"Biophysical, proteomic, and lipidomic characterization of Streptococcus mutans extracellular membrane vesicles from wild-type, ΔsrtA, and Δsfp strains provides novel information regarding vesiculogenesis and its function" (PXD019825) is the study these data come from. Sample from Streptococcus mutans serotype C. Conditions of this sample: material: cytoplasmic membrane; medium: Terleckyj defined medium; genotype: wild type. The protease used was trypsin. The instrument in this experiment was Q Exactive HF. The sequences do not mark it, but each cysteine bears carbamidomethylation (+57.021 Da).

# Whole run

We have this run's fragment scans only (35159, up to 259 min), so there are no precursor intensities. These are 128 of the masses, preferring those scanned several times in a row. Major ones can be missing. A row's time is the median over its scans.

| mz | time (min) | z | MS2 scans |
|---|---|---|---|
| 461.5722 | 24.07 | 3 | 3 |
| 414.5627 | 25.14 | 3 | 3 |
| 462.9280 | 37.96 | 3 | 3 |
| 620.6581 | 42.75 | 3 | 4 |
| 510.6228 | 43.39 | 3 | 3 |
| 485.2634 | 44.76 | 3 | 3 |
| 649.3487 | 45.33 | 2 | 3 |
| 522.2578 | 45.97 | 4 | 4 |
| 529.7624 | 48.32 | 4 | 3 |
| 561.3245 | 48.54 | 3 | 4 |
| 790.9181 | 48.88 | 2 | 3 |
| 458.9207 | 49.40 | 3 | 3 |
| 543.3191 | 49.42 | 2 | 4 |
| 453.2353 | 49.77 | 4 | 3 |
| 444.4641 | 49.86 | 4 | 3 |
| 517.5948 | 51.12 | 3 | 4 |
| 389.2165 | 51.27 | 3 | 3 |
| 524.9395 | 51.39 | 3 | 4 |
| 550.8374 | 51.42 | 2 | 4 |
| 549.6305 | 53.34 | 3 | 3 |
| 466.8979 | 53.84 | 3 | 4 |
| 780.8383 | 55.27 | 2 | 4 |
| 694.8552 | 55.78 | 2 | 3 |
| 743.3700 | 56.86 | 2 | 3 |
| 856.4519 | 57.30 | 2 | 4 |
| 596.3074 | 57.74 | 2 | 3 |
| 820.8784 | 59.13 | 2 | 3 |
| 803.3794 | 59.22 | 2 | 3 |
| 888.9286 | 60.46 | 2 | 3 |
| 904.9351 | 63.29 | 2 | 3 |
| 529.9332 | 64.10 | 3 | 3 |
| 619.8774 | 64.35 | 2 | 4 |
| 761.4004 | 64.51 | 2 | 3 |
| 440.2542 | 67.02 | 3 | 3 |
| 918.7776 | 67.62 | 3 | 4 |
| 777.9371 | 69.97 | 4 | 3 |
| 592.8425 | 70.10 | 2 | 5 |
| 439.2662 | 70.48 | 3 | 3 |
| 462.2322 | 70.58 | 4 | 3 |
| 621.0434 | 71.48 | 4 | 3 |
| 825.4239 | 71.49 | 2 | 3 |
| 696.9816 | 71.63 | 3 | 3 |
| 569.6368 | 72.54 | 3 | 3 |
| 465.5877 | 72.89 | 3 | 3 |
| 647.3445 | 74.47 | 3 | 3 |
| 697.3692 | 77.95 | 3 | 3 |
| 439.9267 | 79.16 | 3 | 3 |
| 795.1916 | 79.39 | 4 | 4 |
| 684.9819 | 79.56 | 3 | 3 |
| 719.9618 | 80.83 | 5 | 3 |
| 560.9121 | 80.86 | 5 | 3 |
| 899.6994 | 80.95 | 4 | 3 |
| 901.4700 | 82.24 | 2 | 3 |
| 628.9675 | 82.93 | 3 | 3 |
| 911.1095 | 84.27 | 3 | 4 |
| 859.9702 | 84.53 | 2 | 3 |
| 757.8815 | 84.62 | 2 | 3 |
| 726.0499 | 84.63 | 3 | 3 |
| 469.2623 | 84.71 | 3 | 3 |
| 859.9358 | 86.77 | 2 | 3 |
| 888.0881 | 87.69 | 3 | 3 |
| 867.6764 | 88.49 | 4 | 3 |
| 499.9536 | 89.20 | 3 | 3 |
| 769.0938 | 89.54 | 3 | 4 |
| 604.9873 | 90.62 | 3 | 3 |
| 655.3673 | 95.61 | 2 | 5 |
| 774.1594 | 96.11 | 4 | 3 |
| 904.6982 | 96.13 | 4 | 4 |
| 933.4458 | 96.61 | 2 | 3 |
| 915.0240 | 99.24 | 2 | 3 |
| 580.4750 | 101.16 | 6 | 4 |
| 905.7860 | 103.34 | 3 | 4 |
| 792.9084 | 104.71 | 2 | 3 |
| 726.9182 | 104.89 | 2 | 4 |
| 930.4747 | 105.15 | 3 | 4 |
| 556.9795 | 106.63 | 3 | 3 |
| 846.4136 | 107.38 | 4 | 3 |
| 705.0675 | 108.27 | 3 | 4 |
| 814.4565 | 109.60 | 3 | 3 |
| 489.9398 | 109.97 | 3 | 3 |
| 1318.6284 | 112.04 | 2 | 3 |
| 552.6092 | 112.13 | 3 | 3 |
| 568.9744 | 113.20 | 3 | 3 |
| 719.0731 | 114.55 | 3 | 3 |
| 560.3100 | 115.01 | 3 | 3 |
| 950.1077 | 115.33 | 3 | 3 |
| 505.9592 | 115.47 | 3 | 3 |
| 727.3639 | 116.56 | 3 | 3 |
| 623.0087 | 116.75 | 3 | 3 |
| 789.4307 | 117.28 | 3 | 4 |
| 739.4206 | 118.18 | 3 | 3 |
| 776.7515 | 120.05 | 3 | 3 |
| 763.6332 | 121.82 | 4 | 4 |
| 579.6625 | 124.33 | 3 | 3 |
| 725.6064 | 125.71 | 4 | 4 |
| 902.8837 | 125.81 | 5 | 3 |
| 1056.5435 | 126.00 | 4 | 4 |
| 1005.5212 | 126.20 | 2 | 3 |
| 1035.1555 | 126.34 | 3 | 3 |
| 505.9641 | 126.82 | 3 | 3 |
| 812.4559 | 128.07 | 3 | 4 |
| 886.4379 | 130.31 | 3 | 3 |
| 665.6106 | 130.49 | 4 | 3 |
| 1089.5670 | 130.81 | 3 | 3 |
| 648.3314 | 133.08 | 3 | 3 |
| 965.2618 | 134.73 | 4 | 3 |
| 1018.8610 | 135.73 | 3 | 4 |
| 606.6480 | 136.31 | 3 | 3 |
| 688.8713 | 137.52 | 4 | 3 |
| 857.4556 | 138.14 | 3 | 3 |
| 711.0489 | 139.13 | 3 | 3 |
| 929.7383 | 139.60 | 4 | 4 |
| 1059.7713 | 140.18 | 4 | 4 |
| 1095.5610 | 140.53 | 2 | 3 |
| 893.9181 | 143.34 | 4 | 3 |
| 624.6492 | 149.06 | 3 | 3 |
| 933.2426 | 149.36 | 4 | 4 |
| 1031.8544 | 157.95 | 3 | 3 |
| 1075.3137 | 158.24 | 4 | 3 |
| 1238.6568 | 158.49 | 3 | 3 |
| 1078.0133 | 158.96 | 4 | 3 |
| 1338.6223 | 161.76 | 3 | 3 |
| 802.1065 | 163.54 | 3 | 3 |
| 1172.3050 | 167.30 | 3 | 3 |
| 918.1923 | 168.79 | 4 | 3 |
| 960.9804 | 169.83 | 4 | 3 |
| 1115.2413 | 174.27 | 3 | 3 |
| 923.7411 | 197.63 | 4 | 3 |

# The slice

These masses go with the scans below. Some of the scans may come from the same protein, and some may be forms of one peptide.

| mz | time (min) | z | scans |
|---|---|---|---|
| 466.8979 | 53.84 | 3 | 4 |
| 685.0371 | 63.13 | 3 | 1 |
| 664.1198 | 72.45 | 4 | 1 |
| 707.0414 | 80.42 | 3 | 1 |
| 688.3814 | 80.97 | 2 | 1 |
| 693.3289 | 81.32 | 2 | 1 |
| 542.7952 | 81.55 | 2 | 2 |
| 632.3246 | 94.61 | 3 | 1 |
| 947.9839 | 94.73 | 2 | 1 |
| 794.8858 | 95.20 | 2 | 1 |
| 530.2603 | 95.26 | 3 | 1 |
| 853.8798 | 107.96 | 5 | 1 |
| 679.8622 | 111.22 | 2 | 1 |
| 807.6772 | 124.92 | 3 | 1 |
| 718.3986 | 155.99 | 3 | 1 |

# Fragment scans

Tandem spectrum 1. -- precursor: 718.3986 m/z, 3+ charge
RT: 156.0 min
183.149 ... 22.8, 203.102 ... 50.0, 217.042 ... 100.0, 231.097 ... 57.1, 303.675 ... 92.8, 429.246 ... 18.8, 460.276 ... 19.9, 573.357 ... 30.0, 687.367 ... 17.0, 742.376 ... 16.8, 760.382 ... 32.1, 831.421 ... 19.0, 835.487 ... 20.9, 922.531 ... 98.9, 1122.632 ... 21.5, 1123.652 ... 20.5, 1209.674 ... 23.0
Best match: TETAPLFALSSISYVLELAK (90%)
Protein: Ribosomal RNA small subunit methyltransferase E (IGS65_007045, A0AAX1K151)
Ions assigned: 203.102 -> a2, 231.097 -> b2, 429.246 -> internal APLF, 460.276 -> y4, 573.357 -> y5, 742.376 -> b7-H2O, 760.382 -> b7, 831.421 -> b8, 835.487 -> y7, 922.531 -> y8, 1122.632 -> y10, 1209.674 -> y11

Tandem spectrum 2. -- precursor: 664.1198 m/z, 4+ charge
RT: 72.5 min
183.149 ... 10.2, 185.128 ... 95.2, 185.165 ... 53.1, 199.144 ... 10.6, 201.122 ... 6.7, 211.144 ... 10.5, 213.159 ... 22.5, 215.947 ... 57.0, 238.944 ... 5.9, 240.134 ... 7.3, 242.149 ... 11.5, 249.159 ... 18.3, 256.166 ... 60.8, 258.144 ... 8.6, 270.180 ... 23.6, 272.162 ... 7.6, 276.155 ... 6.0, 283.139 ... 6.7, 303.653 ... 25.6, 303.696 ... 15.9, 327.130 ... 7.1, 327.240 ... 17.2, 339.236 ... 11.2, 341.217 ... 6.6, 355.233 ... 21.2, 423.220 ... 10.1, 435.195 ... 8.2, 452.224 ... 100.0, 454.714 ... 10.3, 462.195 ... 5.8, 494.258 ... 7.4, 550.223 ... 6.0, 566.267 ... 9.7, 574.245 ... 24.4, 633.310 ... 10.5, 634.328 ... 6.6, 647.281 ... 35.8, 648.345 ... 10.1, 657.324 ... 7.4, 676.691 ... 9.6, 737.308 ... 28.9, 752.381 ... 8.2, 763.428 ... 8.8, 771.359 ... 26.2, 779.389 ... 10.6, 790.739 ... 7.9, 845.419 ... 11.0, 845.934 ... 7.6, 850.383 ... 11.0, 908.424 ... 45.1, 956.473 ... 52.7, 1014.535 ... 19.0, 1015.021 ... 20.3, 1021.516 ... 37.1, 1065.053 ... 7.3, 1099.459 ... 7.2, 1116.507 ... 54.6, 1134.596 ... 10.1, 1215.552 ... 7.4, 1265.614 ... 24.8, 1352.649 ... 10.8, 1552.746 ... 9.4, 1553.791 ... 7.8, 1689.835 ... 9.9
Best match: LAAVVATPIKHSISPFIHNYAFEK (99%)
Protein: Shikimate dehydrogenase (NADP(+)) (aroE, Q8DUW3)
Ions assigned: 185.128 -> b2, 242.149 -> internal AAV, 256.166 -> b3, 258.144 -> y2-H2O, 270.180 -> internal AVV, 272.162 -> internal VAT, 276.155 -> y2, 327.240 -> a4, 339.236 -> internal PIK, 341.217 -> internal AAVV, 355.233 -> b4, 423.220 -> y3, 454.714 -> y7^2, 494.258 -> y4, 633.310 -> y10^2, 657.324 -> y5, 676.691 -> y17^3, 771.359 -> y6, 845.419 -> y14^2, 908.424 -> y7, 1014.535 -> y17^2, 1021.516 -> y8, 1065.053 -> y18^2, 1265.614 -> y10, 1352.649 -> y11, 1689.835 -> y14

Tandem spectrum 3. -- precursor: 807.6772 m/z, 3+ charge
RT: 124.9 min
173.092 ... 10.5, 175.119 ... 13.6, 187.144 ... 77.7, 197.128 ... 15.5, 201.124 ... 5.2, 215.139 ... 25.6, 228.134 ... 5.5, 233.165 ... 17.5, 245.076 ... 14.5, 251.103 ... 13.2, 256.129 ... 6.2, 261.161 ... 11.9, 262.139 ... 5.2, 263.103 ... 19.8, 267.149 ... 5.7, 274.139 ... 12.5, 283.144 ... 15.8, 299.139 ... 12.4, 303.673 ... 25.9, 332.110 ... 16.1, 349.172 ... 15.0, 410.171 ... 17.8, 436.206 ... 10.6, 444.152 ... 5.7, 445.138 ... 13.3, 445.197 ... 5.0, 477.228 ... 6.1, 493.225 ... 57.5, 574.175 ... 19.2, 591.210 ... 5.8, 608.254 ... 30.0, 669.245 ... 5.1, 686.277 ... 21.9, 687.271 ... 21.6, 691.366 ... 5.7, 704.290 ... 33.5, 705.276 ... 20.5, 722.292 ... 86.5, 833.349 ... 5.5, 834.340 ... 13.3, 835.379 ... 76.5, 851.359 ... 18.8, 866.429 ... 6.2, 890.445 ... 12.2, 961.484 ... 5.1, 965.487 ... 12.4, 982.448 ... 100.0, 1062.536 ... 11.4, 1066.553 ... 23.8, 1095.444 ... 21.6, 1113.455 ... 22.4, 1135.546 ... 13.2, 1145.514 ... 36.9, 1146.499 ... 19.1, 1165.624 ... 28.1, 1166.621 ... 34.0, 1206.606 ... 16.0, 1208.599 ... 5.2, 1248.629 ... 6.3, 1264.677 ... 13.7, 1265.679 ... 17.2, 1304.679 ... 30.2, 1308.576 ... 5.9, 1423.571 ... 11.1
Best match: QMSDELFFDYYFINDGSSDK (99%)
Protein: Glycosyltransferase family 2 protein (IGS65_003960, I6L8M3)
Ions assigned: 228.134 -> internal IN, 233.165 -> internal LF-CO, 245.076 -> internal DE, 261.161 -> internal LF, 262.139 -> y2, 263.103 -> internal FD, 332.110 -> internal SDE, 349.172 -> y3, 410.171 -> internal FFD, 436.206 -> y4, 444.152 -> b4-H2O, 445.138 -> b4-NH3, 493.225 -> y5, 574.175 -> b5-NH3, 591.210 -> b5, 608.254 -> y6, 686.277 -> b6-H2O, 687.271 -> b6-NH3, 704.290 -> b6, 705.276 -> y7-NH3, 722.292 -> y7, 833.349 -> b7-H2O, 834.340 -> b7-NH3, 835.379 -> y8, 851.359 -> b7, 982.448 -> y9, 1095.444 -> b9-H2O, 1113.455 -> b9, 1145.514 -> y10, 1308.576 -> y11

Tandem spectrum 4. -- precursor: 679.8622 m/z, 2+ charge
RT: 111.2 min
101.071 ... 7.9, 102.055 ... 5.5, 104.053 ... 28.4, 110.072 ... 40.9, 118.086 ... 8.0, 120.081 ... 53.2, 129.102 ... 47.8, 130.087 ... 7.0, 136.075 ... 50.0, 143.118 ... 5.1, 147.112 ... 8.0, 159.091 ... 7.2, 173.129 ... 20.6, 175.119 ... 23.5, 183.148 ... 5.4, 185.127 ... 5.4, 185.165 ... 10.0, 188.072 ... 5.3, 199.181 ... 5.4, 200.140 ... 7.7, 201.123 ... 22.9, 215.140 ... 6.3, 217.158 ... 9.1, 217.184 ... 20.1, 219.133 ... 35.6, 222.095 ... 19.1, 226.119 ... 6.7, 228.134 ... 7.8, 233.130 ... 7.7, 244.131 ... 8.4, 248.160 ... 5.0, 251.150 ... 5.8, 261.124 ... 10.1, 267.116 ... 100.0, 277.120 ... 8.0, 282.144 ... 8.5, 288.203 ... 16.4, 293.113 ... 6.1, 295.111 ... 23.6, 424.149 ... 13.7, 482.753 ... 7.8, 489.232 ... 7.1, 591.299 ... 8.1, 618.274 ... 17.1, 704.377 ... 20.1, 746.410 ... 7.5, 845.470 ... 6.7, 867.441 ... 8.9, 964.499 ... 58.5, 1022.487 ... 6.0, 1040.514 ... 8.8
Best match: (-17.03)-QAVIPYLDEVTK (99%)
Protein: Shikimate dehydrogenase (NADP(+)) (aroE, Q8DUW3)
Ions assigned: 101.071 -> imm(Q), 102.055 -> imm(E), 129.102 -> y1-H2O, 130.087 -> y1-NH3, 136.075 -> imm(Y), 147.112 -> y1, 248.160 -> y2, 282.144 -> b3, 482.753 -> y8^2, 489.232 -> internal PYLD, 591.299 -> y5, 618.274 -> internal PYLDE, 704.377 -> y6, 867.441 -> y7, 964.499 -> y8

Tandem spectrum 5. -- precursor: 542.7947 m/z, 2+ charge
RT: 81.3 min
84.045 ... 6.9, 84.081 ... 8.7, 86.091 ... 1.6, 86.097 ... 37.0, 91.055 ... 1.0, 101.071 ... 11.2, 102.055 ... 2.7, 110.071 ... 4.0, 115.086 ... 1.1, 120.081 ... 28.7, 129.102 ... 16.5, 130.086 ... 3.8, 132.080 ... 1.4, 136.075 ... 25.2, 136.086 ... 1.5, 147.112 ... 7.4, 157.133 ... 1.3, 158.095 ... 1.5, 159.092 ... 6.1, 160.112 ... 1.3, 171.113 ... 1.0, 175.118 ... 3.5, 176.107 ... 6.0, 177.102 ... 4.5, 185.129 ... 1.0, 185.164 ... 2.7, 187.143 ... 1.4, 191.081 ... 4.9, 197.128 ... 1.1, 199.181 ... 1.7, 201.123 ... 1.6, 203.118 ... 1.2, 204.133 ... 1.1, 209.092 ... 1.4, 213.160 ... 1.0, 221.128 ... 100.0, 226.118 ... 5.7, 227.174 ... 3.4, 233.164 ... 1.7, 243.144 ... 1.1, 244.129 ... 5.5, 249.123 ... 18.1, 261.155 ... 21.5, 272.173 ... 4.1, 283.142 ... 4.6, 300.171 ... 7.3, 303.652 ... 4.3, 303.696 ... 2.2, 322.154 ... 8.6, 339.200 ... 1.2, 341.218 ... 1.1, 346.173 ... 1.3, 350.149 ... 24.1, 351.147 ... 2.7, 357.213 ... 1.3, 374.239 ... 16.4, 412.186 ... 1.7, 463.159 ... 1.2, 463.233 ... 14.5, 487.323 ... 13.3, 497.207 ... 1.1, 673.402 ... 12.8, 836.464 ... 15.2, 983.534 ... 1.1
Best match: TFYWLINK (99%)
Protein: Glycosyltransferase family 2 protein (IGS65_003960, I6L8M3)
Ions assigned: 84.081 -> imm(K-NH3), 86.097 -> imm(L/I), 120.081 -> imm(F), 129.102 -> y1-H2O, 130.086 -> y1-NH3, 136.075 -> imm(Y), 147.112 -> y1, 159.092 -> imm(W), 199.181 -> internal LI-CO, 221.128 -> a2, 227.174 -> internal LI, 243.144 -> y2-H2O, 244.129 -> y2-NH3, 249.123 -> b2, 261.155 -> y2, 272.173 -> internal WL-CO, 300.171 -> internal WL, 322.154 -> internal YW-CO, 341.218 -> internal LIN, 350.149 -> internal YW, 357.213 -> y3-NH3, 374.239 -> y3, 412.186 -> b3, 463.233 -> internal YWL, 487.323 -> y4, 673.402 -> y5, 836.464 -> y6, 983.534 -> y7

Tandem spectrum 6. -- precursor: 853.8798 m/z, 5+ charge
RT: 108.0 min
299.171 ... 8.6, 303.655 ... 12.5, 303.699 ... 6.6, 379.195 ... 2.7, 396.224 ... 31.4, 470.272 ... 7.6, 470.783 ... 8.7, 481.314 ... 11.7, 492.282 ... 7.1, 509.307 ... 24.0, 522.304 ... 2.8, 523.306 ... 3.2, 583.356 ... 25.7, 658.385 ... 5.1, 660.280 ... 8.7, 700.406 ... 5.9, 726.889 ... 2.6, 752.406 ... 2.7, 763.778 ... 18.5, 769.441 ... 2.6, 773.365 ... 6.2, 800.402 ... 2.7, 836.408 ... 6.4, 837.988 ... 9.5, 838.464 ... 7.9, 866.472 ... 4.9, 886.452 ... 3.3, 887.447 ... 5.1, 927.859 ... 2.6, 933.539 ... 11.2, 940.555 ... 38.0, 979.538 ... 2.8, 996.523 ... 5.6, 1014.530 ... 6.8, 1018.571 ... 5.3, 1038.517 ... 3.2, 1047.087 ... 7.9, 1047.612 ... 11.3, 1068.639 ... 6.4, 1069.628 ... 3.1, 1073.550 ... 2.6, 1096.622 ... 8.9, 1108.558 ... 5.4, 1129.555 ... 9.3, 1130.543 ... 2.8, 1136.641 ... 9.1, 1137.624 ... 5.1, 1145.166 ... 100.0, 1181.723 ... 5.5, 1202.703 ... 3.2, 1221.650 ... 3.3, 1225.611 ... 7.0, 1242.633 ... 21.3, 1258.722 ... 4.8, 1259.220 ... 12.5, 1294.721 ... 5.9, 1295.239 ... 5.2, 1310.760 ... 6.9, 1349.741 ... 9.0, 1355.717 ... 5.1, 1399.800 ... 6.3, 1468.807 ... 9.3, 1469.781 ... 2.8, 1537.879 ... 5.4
Best match: no reliable match

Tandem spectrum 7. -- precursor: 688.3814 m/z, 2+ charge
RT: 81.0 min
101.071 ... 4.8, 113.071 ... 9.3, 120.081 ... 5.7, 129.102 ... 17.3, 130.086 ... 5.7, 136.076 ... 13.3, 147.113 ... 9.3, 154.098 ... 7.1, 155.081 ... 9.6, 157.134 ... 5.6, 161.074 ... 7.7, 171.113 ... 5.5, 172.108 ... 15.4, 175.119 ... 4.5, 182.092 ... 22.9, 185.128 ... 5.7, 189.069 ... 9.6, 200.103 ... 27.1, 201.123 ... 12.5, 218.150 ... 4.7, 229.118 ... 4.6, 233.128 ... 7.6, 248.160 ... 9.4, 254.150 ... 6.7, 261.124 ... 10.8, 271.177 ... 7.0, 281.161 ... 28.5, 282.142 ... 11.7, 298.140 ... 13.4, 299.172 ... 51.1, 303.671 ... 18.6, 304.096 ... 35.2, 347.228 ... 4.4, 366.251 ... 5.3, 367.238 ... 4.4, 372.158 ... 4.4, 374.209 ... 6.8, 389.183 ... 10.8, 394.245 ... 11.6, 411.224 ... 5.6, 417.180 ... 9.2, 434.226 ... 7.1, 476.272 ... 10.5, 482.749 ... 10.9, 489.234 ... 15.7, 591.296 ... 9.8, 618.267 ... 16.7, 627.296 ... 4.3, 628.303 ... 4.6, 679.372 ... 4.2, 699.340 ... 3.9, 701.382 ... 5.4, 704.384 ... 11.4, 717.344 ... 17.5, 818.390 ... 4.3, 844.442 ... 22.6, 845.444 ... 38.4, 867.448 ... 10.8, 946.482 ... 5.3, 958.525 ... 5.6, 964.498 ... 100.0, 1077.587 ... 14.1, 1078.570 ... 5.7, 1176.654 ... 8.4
Relative to scan 4, this peptide measures about 17.04 Da heavier. Shared peaks include scan 4's y1, y2, y5, y6, y7, y8 and y8^2.
Best match: QAVIPYLDEVTK (90%)
Protein: Shikimate dehydrogenase (NADP(+)) (aroE, Q8DUW3)
Ions assigned: 101.071 -> a1, 129.102 -> y1-H2O, 130.086 -> y1-NH3, 136.076 -> imm(Y), 147.113 -> y1, 171.113 -> internal AV, 172.108 -> a2, 182.092 -> b2-H2O, 200.103 -> b2, 201.123 -> internal VT, 229.118 -> internal LD, 233.128 -> internal PY-CO, 248.160 -> y2, 261.124 -> internal PY, 271.177 -> a3, 281.161 -> b3-H2O, 282.142 -> b3-NH3, 299.172 -> b3, 347.228 -> y3, 374.209 -> internal IPY, 394.245 -> b4-H2O, 434.226 -> y7^2, 476.272 -> y4, 482.749 -> y8^2, 489.234 -> internal PYLD, 591.296 -> y5, 679.372 -> prec-H2O^2, 704.384 -> y6, 717.344 -> internal PYLDEV, 867.448 -> y7, 946.482 -> y8-H2O, 964.498 -> y8, 1077.587 -> y9, 1176.654 -> y10

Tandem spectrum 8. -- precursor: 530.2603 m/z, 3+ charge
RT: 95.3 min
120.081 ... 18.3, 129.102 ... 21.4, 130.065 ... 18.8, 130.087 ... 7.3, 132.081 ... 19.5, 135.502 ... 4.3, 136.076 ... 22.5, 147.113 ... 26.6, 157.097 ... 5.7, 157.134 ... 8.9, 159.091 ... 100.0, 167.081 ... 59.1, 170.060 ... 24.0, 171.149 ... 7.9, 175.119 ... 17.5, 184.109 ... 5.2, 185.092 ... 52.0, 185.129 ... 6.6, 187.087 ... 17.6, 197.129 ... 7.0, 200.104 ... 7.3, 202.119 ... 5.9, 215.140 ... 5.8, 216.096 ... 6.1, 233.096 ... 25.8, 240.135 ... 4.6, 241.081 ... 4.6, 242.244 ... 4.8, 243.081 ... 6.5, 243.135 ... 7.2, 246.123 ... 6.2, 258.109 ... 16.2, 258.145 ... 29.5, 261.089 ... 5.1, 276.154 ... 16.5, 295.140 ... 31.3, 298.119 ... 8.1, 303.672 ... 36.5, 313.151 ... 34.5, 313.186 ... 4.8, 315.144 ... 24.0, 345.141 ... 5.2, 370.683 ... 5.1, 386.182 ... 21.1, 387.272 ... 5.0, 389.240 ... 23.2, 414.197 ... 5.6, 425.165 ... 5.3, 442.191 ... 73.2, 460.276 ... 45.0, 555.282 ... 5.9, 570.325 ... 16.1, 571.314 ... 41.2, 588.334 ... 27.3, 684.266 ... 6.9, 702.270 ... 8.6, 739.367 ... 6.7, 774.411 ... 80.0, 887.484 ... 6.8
Best match: EMPSQEIWQALEK (99%)
Protein: Shikimate dehydrogenase (NADP(+)) (aroE, Q8DUW3)
Ions assigned: 129.102 -> y1-H2O, 130.087 -> y1-NH3, 147.113 -> y1, 157.097 -> internal PS-CO, 157.134 -> internal AL-CO, 159.091 -> imm(W), 167.081 -> internal PS-H2O, 185.092 -> internal PS, 185.129 -> internal AL, 200.104 -> internal QA, 215.140 -> internal EI-CO, 216.096 -> internal SQ, 233.096 -> a2, 243.081 -> b2-H2O, 243.135 -> internal EI, 258.109 -> internal QE, 258.145 -> y2-H2O, 261.089 -> b2, 276.154 -> y2, 295.140 -> internal PSQ-H2O, 313.151 -> internal PSQ, 313.186 -> internal QAL, 315.144 -> internal WQ, 345.141 -> internal SQE, 386.182 -> internal WQA, 389.240 -> y3, 442.191 -> internal PSQE, 460.276 -> y4, 570.325 -> y5-H2O, 571.314 -> y5-NH3, 588.334 -> y5, 684.266 -> b6-H2O, 702.270 -> b6, 774.411 -> y6, 887.484 -> y7

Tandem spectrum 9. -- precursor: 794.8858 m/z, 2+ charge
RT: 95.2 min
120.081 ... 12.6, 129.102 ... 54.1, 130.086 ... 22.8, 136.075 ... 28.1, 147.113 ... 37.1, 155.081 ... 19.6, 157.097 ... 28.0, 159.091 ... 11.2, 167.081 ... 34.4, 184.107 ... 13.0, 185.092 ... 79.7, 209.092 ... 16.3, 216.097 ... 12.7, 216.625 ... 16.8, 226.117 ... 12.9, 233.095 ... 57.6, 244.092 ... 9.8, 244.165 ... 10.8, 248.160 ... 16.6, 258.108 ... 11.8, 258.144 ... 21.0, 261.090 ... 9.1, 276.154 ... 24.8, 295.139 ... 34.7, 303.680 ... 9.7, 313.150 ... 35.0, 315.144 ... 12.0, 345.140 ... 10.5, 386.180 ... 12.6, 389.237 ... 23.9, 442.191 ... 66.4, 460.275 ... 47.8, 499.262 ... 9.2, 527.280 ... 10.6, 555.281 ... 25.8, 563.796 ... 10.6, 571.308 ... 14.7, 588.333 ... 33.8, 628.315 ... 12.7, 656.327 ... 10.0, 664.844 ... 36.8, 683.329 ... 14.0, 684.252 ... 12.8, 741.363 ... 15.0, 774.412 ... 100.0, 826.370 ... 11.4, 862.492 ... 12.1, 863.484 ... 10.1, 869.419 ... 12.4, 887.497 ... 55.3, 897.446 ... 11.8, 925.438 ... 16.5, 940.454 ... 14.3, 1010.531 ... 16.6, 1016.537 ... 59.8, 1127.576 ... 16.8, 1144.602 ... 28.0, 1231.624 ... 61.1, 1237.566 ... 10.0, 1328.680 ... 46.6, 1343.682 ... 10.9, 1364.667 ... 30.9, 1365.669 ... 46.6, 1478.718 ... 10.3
The same neutral mass as scan 8, in a different charge state and at about the same time. The peaks in common include scan 8's b2, y1, y2, y3, y4, y5, y6 and y7.
Best match: EMPSQEIWQALEK (99%)
Protein: Shikimate dehydrogenase (NADP(+)) (aroE, Q8DUW3)
Ions assigned: 129.102 -> y1-H2O, 130.086 -> y1-NH3, 147.113 -> y1, 157.097 -> internal PS-CO, 159.091 -> imm(W), 167.081 -> internal PS-H2O, 185.092 -> internal PS, 216.097 -> internal SQ, 233.095 -> a2, 258.108 -> internal QE, 258.144 -> y2-H2O, 261.090 -> b2, 276.154 -> y2, 295.139 -> internal PSQ-H2O, 313.150 -> internal PSQ, 315.144 -> internal WQ, 345.140 -> internal SQE, 386.180 -> internal WQA, 389.237 -> y3, 442.191 -> internal PSQE, 460.275 -> y4, 499.262 -> internal IWQA, 563.796 -> y9-H2O^2, 571.308 -> y5-NH3, 588.333 -> y5, 656.327 -> y11-NH3^2, 664.844 -> y11^2, 774.412 -> y6, 887.497 -> y7, 1016.537 -> y8, 1127.576 -> y9-NH3, 1144.602 -> y9, 1231.624 -> y10, 1328.680 -> y11

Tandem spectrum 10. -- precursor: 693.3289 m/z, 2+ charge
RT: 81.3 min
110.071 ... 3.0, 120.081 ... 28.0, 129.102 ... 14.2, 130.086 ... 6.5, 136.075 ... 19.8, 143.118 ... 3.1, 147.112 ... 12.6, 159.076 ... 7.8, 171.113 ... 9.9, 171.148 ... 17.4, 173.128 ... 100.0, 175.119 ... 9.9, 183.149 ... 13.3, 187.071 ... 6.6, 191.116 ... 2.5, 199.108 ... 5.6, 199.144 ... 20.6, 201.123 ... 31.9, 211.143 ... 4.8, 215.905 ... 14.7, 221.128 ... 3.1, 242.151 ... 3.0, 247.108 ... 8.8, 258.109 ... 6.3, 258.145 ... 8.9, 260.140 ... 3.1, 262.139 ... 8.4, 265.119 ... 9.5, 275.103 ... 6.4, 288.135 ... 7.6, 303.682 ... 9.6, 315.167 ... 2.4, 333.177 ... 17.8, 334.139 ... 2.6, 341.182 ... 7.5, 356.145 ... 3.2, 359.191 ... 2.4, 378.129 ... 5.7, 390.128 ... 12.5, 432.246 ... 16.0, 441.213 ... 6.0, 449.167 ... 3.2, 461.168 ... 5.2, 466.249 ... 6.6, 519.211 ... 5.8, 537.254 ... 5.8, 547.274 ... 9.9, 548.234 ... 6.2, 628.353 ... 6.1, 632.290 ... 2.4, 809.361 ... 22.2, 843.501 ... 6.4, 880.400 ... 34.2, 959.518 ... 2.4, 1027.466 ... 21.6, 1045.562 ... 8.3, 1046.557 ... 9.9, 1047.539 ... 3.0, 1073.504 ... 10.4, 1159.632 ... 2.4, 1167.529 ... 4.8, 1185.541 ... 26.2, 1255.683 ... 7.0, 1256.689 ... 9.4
Best match: SLGTFADFDVADK (90%)
Protein: Shikimate dehydrogenase (NADP(+)) (aroE, Q8DUW3)
Ions assigned: 120.081 -> imm(F), 129.102 -> y1-H2O, 130.086 -> y1-NH3, 143.118 -> internal LG-CO, 147.112 -> y1, 159.076 -> internal GT, 171.113 -> internal LG, 173.128 -> a2, 187.071 -> internal AD, 201.123 -> b2, 258.145 -> b3, 262.139 -> y2, 315.167 -> y3-H2O, 333.177 -> y3, 334.139 -> internal FAD, 341.182 -> b4-H2O, 359.191 -> b4, 378.129 -> internal DFD, 432.246 -> y4, 449.167 -> internal ADFD, 547.274 -> y5, 809.361 -> y7, 880.400 -> y8, 1027.466 -> y9, 1167.529 -> y11-H2O, 1185.541 -> y11

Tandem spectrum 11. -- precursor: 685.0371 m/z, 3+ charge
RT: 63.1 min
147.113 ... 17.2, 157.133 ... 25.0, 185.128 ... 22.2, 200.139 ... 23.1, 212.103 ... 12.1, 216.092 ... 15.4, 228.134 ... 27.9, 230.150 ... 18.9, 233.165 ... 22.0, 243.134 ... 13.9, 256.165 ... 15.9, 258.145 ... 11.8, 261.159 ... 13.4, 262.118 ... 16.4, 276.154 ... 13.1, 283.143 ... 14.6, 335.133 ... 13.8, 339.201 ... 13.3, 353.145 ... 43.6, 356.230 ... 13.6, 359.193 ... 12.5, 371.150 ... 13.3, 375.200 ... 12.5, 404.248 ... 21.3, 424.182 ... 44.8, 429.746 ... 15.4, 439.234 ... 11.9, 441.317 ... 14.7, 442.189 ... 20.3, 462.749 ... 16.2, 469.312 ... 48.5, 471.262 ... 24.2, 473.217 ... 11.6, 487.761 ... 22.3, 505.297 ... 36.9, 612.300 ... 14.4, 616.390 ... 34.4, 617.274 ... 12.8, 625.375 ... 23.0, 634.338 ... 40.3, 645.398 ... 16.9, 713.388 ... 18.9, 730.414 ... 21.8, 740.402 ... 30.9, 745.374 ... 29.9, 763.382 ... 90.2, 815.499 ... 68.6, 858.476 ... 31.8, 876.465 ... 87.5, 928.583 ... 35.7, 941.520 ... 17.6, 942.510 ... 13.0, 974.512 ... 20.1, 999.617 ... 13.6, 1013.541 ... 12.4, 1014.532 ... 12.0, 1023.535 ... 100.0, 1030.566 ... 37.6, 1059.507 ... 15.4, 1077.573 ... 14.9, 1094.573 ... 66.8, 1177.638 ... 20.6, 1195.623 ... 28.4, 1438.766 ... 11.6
Best match: KINIFNQTAFLEETKEK (99%)
Protein: Shikimate dehydrogenase (NADP(+)) (aroE, Q8DUW3)
Ions assigned: 147.113 -> y1, 200.139 -> internal IN-CO, 228.134 -> internal IN, 230.150 -> internal TK, 233.165 -> internal IF-CO, 243.134 -> internal LE, 258.145 -> y2-H2O, 261.159 -> internal IF, 262.118 -> internal FN, 276.154 -> y2, 339.201 -> b3-NH3, 356.230 -> b3, 359.193 -> internal ETK, 375.200 -> internal NIF, 404.248 -> y3, 429.746 -> b7^2, 441.317 -> a4, 469.312 -> b4, 471.262 -> b8-H2O^2, 505.297 -> y4, 616.390 -> b5, 634.338 -> y5, 713.388 -> b6-NH3, 730.414 -> b6, 745.374 -> y6-H2O, 763.382 -> y6, 858.476 -> b7, 876.465 -> y7, 941.520 -> b8-H2O, 942.510 -> b8-NH3, 1013.541 -> b9-NH3, 1023.535 -> y8, 1030.566 -> b9, 1094.573 -> y9, 1177.638 -> b10, 1195.623 -> y10

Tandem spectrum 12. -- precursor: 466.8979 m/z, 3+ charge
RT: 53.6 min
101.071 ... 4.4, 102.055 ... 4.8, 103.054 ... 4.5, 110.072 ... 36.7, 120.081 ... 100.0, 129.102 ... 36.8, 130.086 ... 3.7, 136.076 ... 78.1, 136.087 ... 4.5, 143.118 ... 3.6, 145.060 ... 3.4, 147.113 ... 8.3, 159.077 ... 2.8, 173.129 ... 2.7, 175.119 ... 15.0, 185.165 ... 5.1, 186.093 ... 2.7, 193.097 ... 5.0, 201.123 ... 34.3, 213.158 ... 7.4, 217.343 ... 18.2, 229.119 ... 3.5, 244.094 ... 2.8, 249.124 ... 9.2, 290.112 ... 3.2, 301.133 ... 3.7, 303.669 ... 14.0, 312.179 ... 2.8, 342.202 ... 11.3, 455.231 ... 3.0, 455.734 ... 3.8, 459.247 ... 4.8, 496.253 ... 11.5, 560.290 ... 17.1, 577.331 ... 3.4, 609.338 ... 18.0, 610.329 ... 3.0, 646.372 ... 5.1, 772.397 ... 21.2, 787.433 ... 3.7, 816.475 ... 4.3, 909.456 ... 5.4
Best match: FENVHYLSFSR (99%)
Protein: Glycosyltransferase family 2 protein (IGS65_003960, I6L8M3)
Ions assigned: 102.055 -> imm(E), 110.072 -> imm(H), 120.081 -> imm(F), 136.076 -> imm(Y), 173.129 -> internal LS-CO, 175.119 -> y1, 201.123 -> internal LS, 244.094 -> internal EN, 249.124 -> a2, 455.231 -> y7^2, 496.253 -> y4, 609.338 -> y5, 772.397 -> y6, 909.456 -> y7

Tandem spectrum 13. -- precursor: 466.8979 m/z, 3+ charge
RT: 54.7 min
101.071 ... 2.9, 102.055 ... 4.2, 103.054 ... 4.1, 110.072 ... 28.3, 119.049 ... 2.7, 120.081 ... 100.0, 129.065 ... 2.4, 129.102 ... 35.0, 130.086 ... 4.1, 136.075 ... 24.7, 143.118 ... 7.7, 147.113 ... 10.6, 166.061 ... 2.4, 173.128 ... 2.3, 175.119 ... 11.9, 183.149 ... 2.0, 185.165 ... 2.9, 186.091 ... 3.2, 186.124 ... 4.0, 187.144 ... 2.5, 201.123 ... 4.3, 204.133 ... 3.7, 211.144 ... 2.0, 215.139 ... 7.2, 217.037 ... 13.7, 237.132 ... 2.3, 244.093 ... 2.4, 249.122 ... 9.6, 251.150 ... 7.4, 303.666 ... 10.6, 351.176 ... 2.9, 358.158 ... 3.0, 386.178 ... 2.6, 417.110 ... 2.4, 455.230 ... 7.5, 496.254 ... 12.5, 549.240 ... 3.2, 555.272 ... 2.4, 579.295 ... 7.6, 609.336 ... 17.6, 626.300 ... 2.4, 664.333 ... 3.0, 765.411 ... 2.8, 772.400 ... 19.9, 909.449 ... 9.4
Same precursor as scan 12. Shared peaks include that scan's y1, y4, y5, y6, y7 and y7^2.
Best match: FENVHYLSFSR (99%)
Protein: Glycosyltransferase family 2 protein (IGS65_003960, I6L8M3)
Ions assigned: 102.055 -> imm(E), 110.072 -> imm(H), 120.081 -> imm(F), 136.075 -> imm(Y), 173.128 -> internal LS-CO, 175.119 -> y1, 201.123 -> internal LS, 237.132 -> internal VH, 244.093 -> internal EN, 249.122 -> a2, 351.176 -> internal NVH, 455.230 -> y7^2, 496.254 -> y4, 609.336 -> y5, 626.300 -> y10^2, 772.400 -> y6, 909.449 -> y7

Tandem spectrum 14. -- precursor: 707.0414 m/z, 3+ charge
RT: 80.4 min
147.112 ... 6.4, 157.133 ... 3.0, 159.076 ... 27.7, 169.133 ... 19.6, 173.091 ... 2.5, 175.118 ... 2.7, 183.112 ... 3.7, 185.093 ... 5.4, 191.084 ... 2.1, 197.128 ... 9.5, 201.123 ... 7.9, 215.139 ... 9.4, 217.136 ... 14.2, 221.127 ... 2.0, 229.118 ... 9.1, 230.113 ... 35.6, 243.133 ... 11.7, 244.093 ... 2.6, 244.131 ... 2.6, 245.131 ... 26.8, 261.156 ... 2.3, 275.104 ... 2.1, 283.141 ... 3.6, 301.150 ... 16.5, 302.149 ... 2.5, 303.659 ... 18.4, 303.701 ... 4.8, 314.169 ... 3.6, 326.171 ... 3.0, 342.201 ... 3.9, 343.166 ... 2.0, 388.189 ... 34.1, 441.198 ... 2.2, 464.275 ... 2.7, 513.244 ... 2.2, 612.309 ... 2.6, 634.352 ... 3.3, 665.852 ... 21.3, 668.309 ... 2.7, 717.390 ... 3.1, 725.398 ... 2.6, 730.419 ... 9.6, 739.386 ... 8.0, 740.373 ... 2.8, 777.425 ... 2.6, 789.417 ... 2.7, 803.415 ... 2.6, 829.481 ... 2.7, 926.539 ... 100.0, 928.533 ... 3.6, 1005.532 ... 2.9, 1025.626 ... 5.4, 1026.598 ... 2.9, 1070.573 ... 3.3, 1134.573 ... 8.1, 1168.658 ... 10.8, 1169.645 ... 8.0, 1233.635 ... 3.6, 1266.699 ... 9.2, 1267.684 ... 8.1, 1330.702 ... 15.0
Best match: TGAAIEVFPVEDLNM(+15.99)IQKK (99%)
Protein: Shikimate dehydrogenase (NADP(+)) (aroE, Q8DUW3)
Ions assigned: 147.112 -> y1, 159.076 -> b2, 230.113 -> b3, 283.141 -> b4-H2O, 301.150 -> b4, 314.169 -> internal AIE, 326.171 -> internal PVE, 342.201 -> internal IEV, 441.198 -> internal PVED, 665.852 -> y11^2, 739.386 -> y12^2, 777.425 -> y6, 789.417 -> b8, 1005.532 -> y8, 1070.573 -> y9-CH4SO, 1134.573 -> y9, 1169.645 -> y10-CH4SO, 1233.635 -> y10, 1266.699 -> y11-CH4SO, 1330.702 -> y11

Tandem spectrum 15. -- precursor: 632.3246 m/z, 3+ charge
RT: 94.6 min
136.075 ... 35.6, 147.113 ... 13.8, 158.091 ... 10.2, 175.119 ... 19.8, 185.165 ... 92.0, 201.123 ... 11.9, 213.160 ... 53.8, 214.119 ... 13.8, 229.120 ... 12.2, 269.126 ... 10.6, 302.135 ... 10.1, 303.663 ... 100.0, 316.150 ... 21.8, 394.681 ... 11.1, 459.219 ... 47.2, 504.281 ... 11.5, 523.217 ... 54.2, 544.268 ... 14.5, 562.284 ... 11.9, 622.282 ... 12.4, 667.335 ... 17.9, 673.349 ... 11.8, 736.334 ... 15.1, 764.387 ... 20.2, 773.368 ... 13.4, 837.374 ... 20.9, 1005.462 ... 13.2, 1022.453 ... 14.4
Best match: VLVSDLFVNATNVGM(+15.99)DGK (90%)
Protein: Shikimate dehydrogenase (NADP(+)) (aroE, Q8DUW3)
Ions assigned: 147.113 -> y1, 185.165 -> a2, 201.123 -> internal DL-CO, 213.160 -> b2, 214.119 -> internal VN, 229.120 -> internal DL, 302.135 -> y3-NH3, 316.150 -> internal SDL, 459.219 -> y5-CH4SO, 523.217 -> y5, 622.282 -> y6, 736.334 -> y7, 837.374 -> y8, 1022.453 -> y10

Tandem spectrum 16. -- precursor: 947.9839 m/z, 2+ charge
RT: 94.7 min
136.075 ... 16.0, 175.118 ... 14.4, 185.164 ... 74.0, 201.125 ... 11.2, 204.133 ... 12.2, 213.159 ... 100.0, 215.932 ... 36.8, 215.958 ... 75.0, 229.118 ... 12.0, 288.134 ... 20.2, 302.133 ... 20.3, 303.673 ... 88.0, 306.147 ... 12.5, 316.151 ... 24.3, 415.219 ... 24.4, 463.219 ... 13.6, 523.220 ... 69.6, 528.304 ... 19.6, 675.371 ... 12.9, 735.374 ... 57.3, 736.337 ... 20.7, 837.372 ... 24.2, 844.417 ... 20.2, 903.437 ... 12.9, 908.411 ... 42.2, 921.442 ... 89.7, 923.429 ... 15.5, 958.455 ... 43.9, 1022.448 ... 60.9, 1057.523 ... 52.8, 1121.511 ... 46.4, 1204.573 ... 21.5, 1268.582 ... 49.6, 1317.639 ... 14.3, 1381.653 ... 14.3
Same neutral mass as scan 15, at another charge and at about the same time. Shared peaks include scan 15's b2, y5, y7, y8 and y10.
Best match: VLVSDLFVNATNVGM(+15.99)DGK (99%)
Protein: Shikimate dehydrogenase (NADP(+)) (aroE, Q8DUW3)
Ions assigned: 185.164 -> a2, 204.133 -> y2, 213.159 -> b2, 229.118 -> internal DL, 302.133 -> y3-NH3, 316.151 -> internal SDL, 415.219 -> internal LVSD, 463.219 -> internal SDLF, 523.220 -> y5, 736.337 -> y7, 837.372 -> y8, 908.411 -> y9, 958.455 -> y10-CH4SO, 1022.448 -> y10, 1057.523 -> y11-CH4SO, 1121.511 -> y11, 1268.582 -> y12, 1381.653 -> y13

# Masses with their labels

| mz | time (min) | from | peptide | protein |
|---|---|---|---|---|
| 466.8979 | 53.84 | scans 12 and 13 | FENVHYLSFSR | Glycosyltransferase family 2 protein (I6L8M3) |
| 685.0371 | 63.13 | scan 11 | KINIFNQTAFLEETKEK | aroE |
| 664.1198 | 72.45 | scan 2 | LAAVVATPIKHSISPFIHNYAFEK | aroE |
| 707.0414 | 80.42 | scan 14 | TGAAIEVFPVEDLNM(+15.99)IQKK | aroE |
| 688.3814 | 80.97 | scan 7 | QAVIPYLDEVTK | aroE |
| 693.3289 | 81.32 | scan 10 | SLGTFADFDVADK | aroE |
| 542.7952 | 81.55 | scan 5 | TFYWLINK | Glycosyltransferase family 2 protein (I6L8M3) |
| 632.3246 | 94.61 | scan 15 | VLVSDLFVNATNVGM(+15.99)DGK | aroE |
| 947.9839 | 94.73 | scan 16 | VLVSDLFVNATNVGM(+15.99)DGK | aroE |
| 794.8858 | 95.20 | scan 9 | EMPSQEIWQALEK | aroE |
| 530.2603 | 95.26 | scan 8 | EMPSQEIWQALEK | aroE |
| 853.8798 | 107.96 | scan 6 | unknown | - |
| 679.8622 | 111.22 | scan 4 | (-17.03)-QAVIPYLDEVTK | aroE |
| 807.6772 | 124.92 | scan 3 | QMSDELFFDYYFINDGSSDK | Glycosyltransferase family 2 protein (I6L8M3) |
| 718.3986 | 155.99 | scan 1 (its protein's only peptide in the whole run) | TETAPLFALSSISYVLELAK | Ribosomal RNA small subunit methyltransferase E (A0AAX1K151) (rests on one peptide) |

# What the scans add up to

- Scans 2, 4, 7, 8, 9, 10, 11, 14, 15 and 16: 7 peptides of Shikimate dehydrogenase (NADP(+)) (aroE, Q8DUW3). These scans cover residues 9-32, 72-83, 114-126, 151-167, 175-211 and 272-284 of its 289 residues.
- Scans 3, 5, 12 and 13: 3 peptides of Glycosyltransferase family 2 protein (IGS65_003960, I6L8M3). These scans cover residues 30-49, 61-71 and 139-146 of its 308 residues.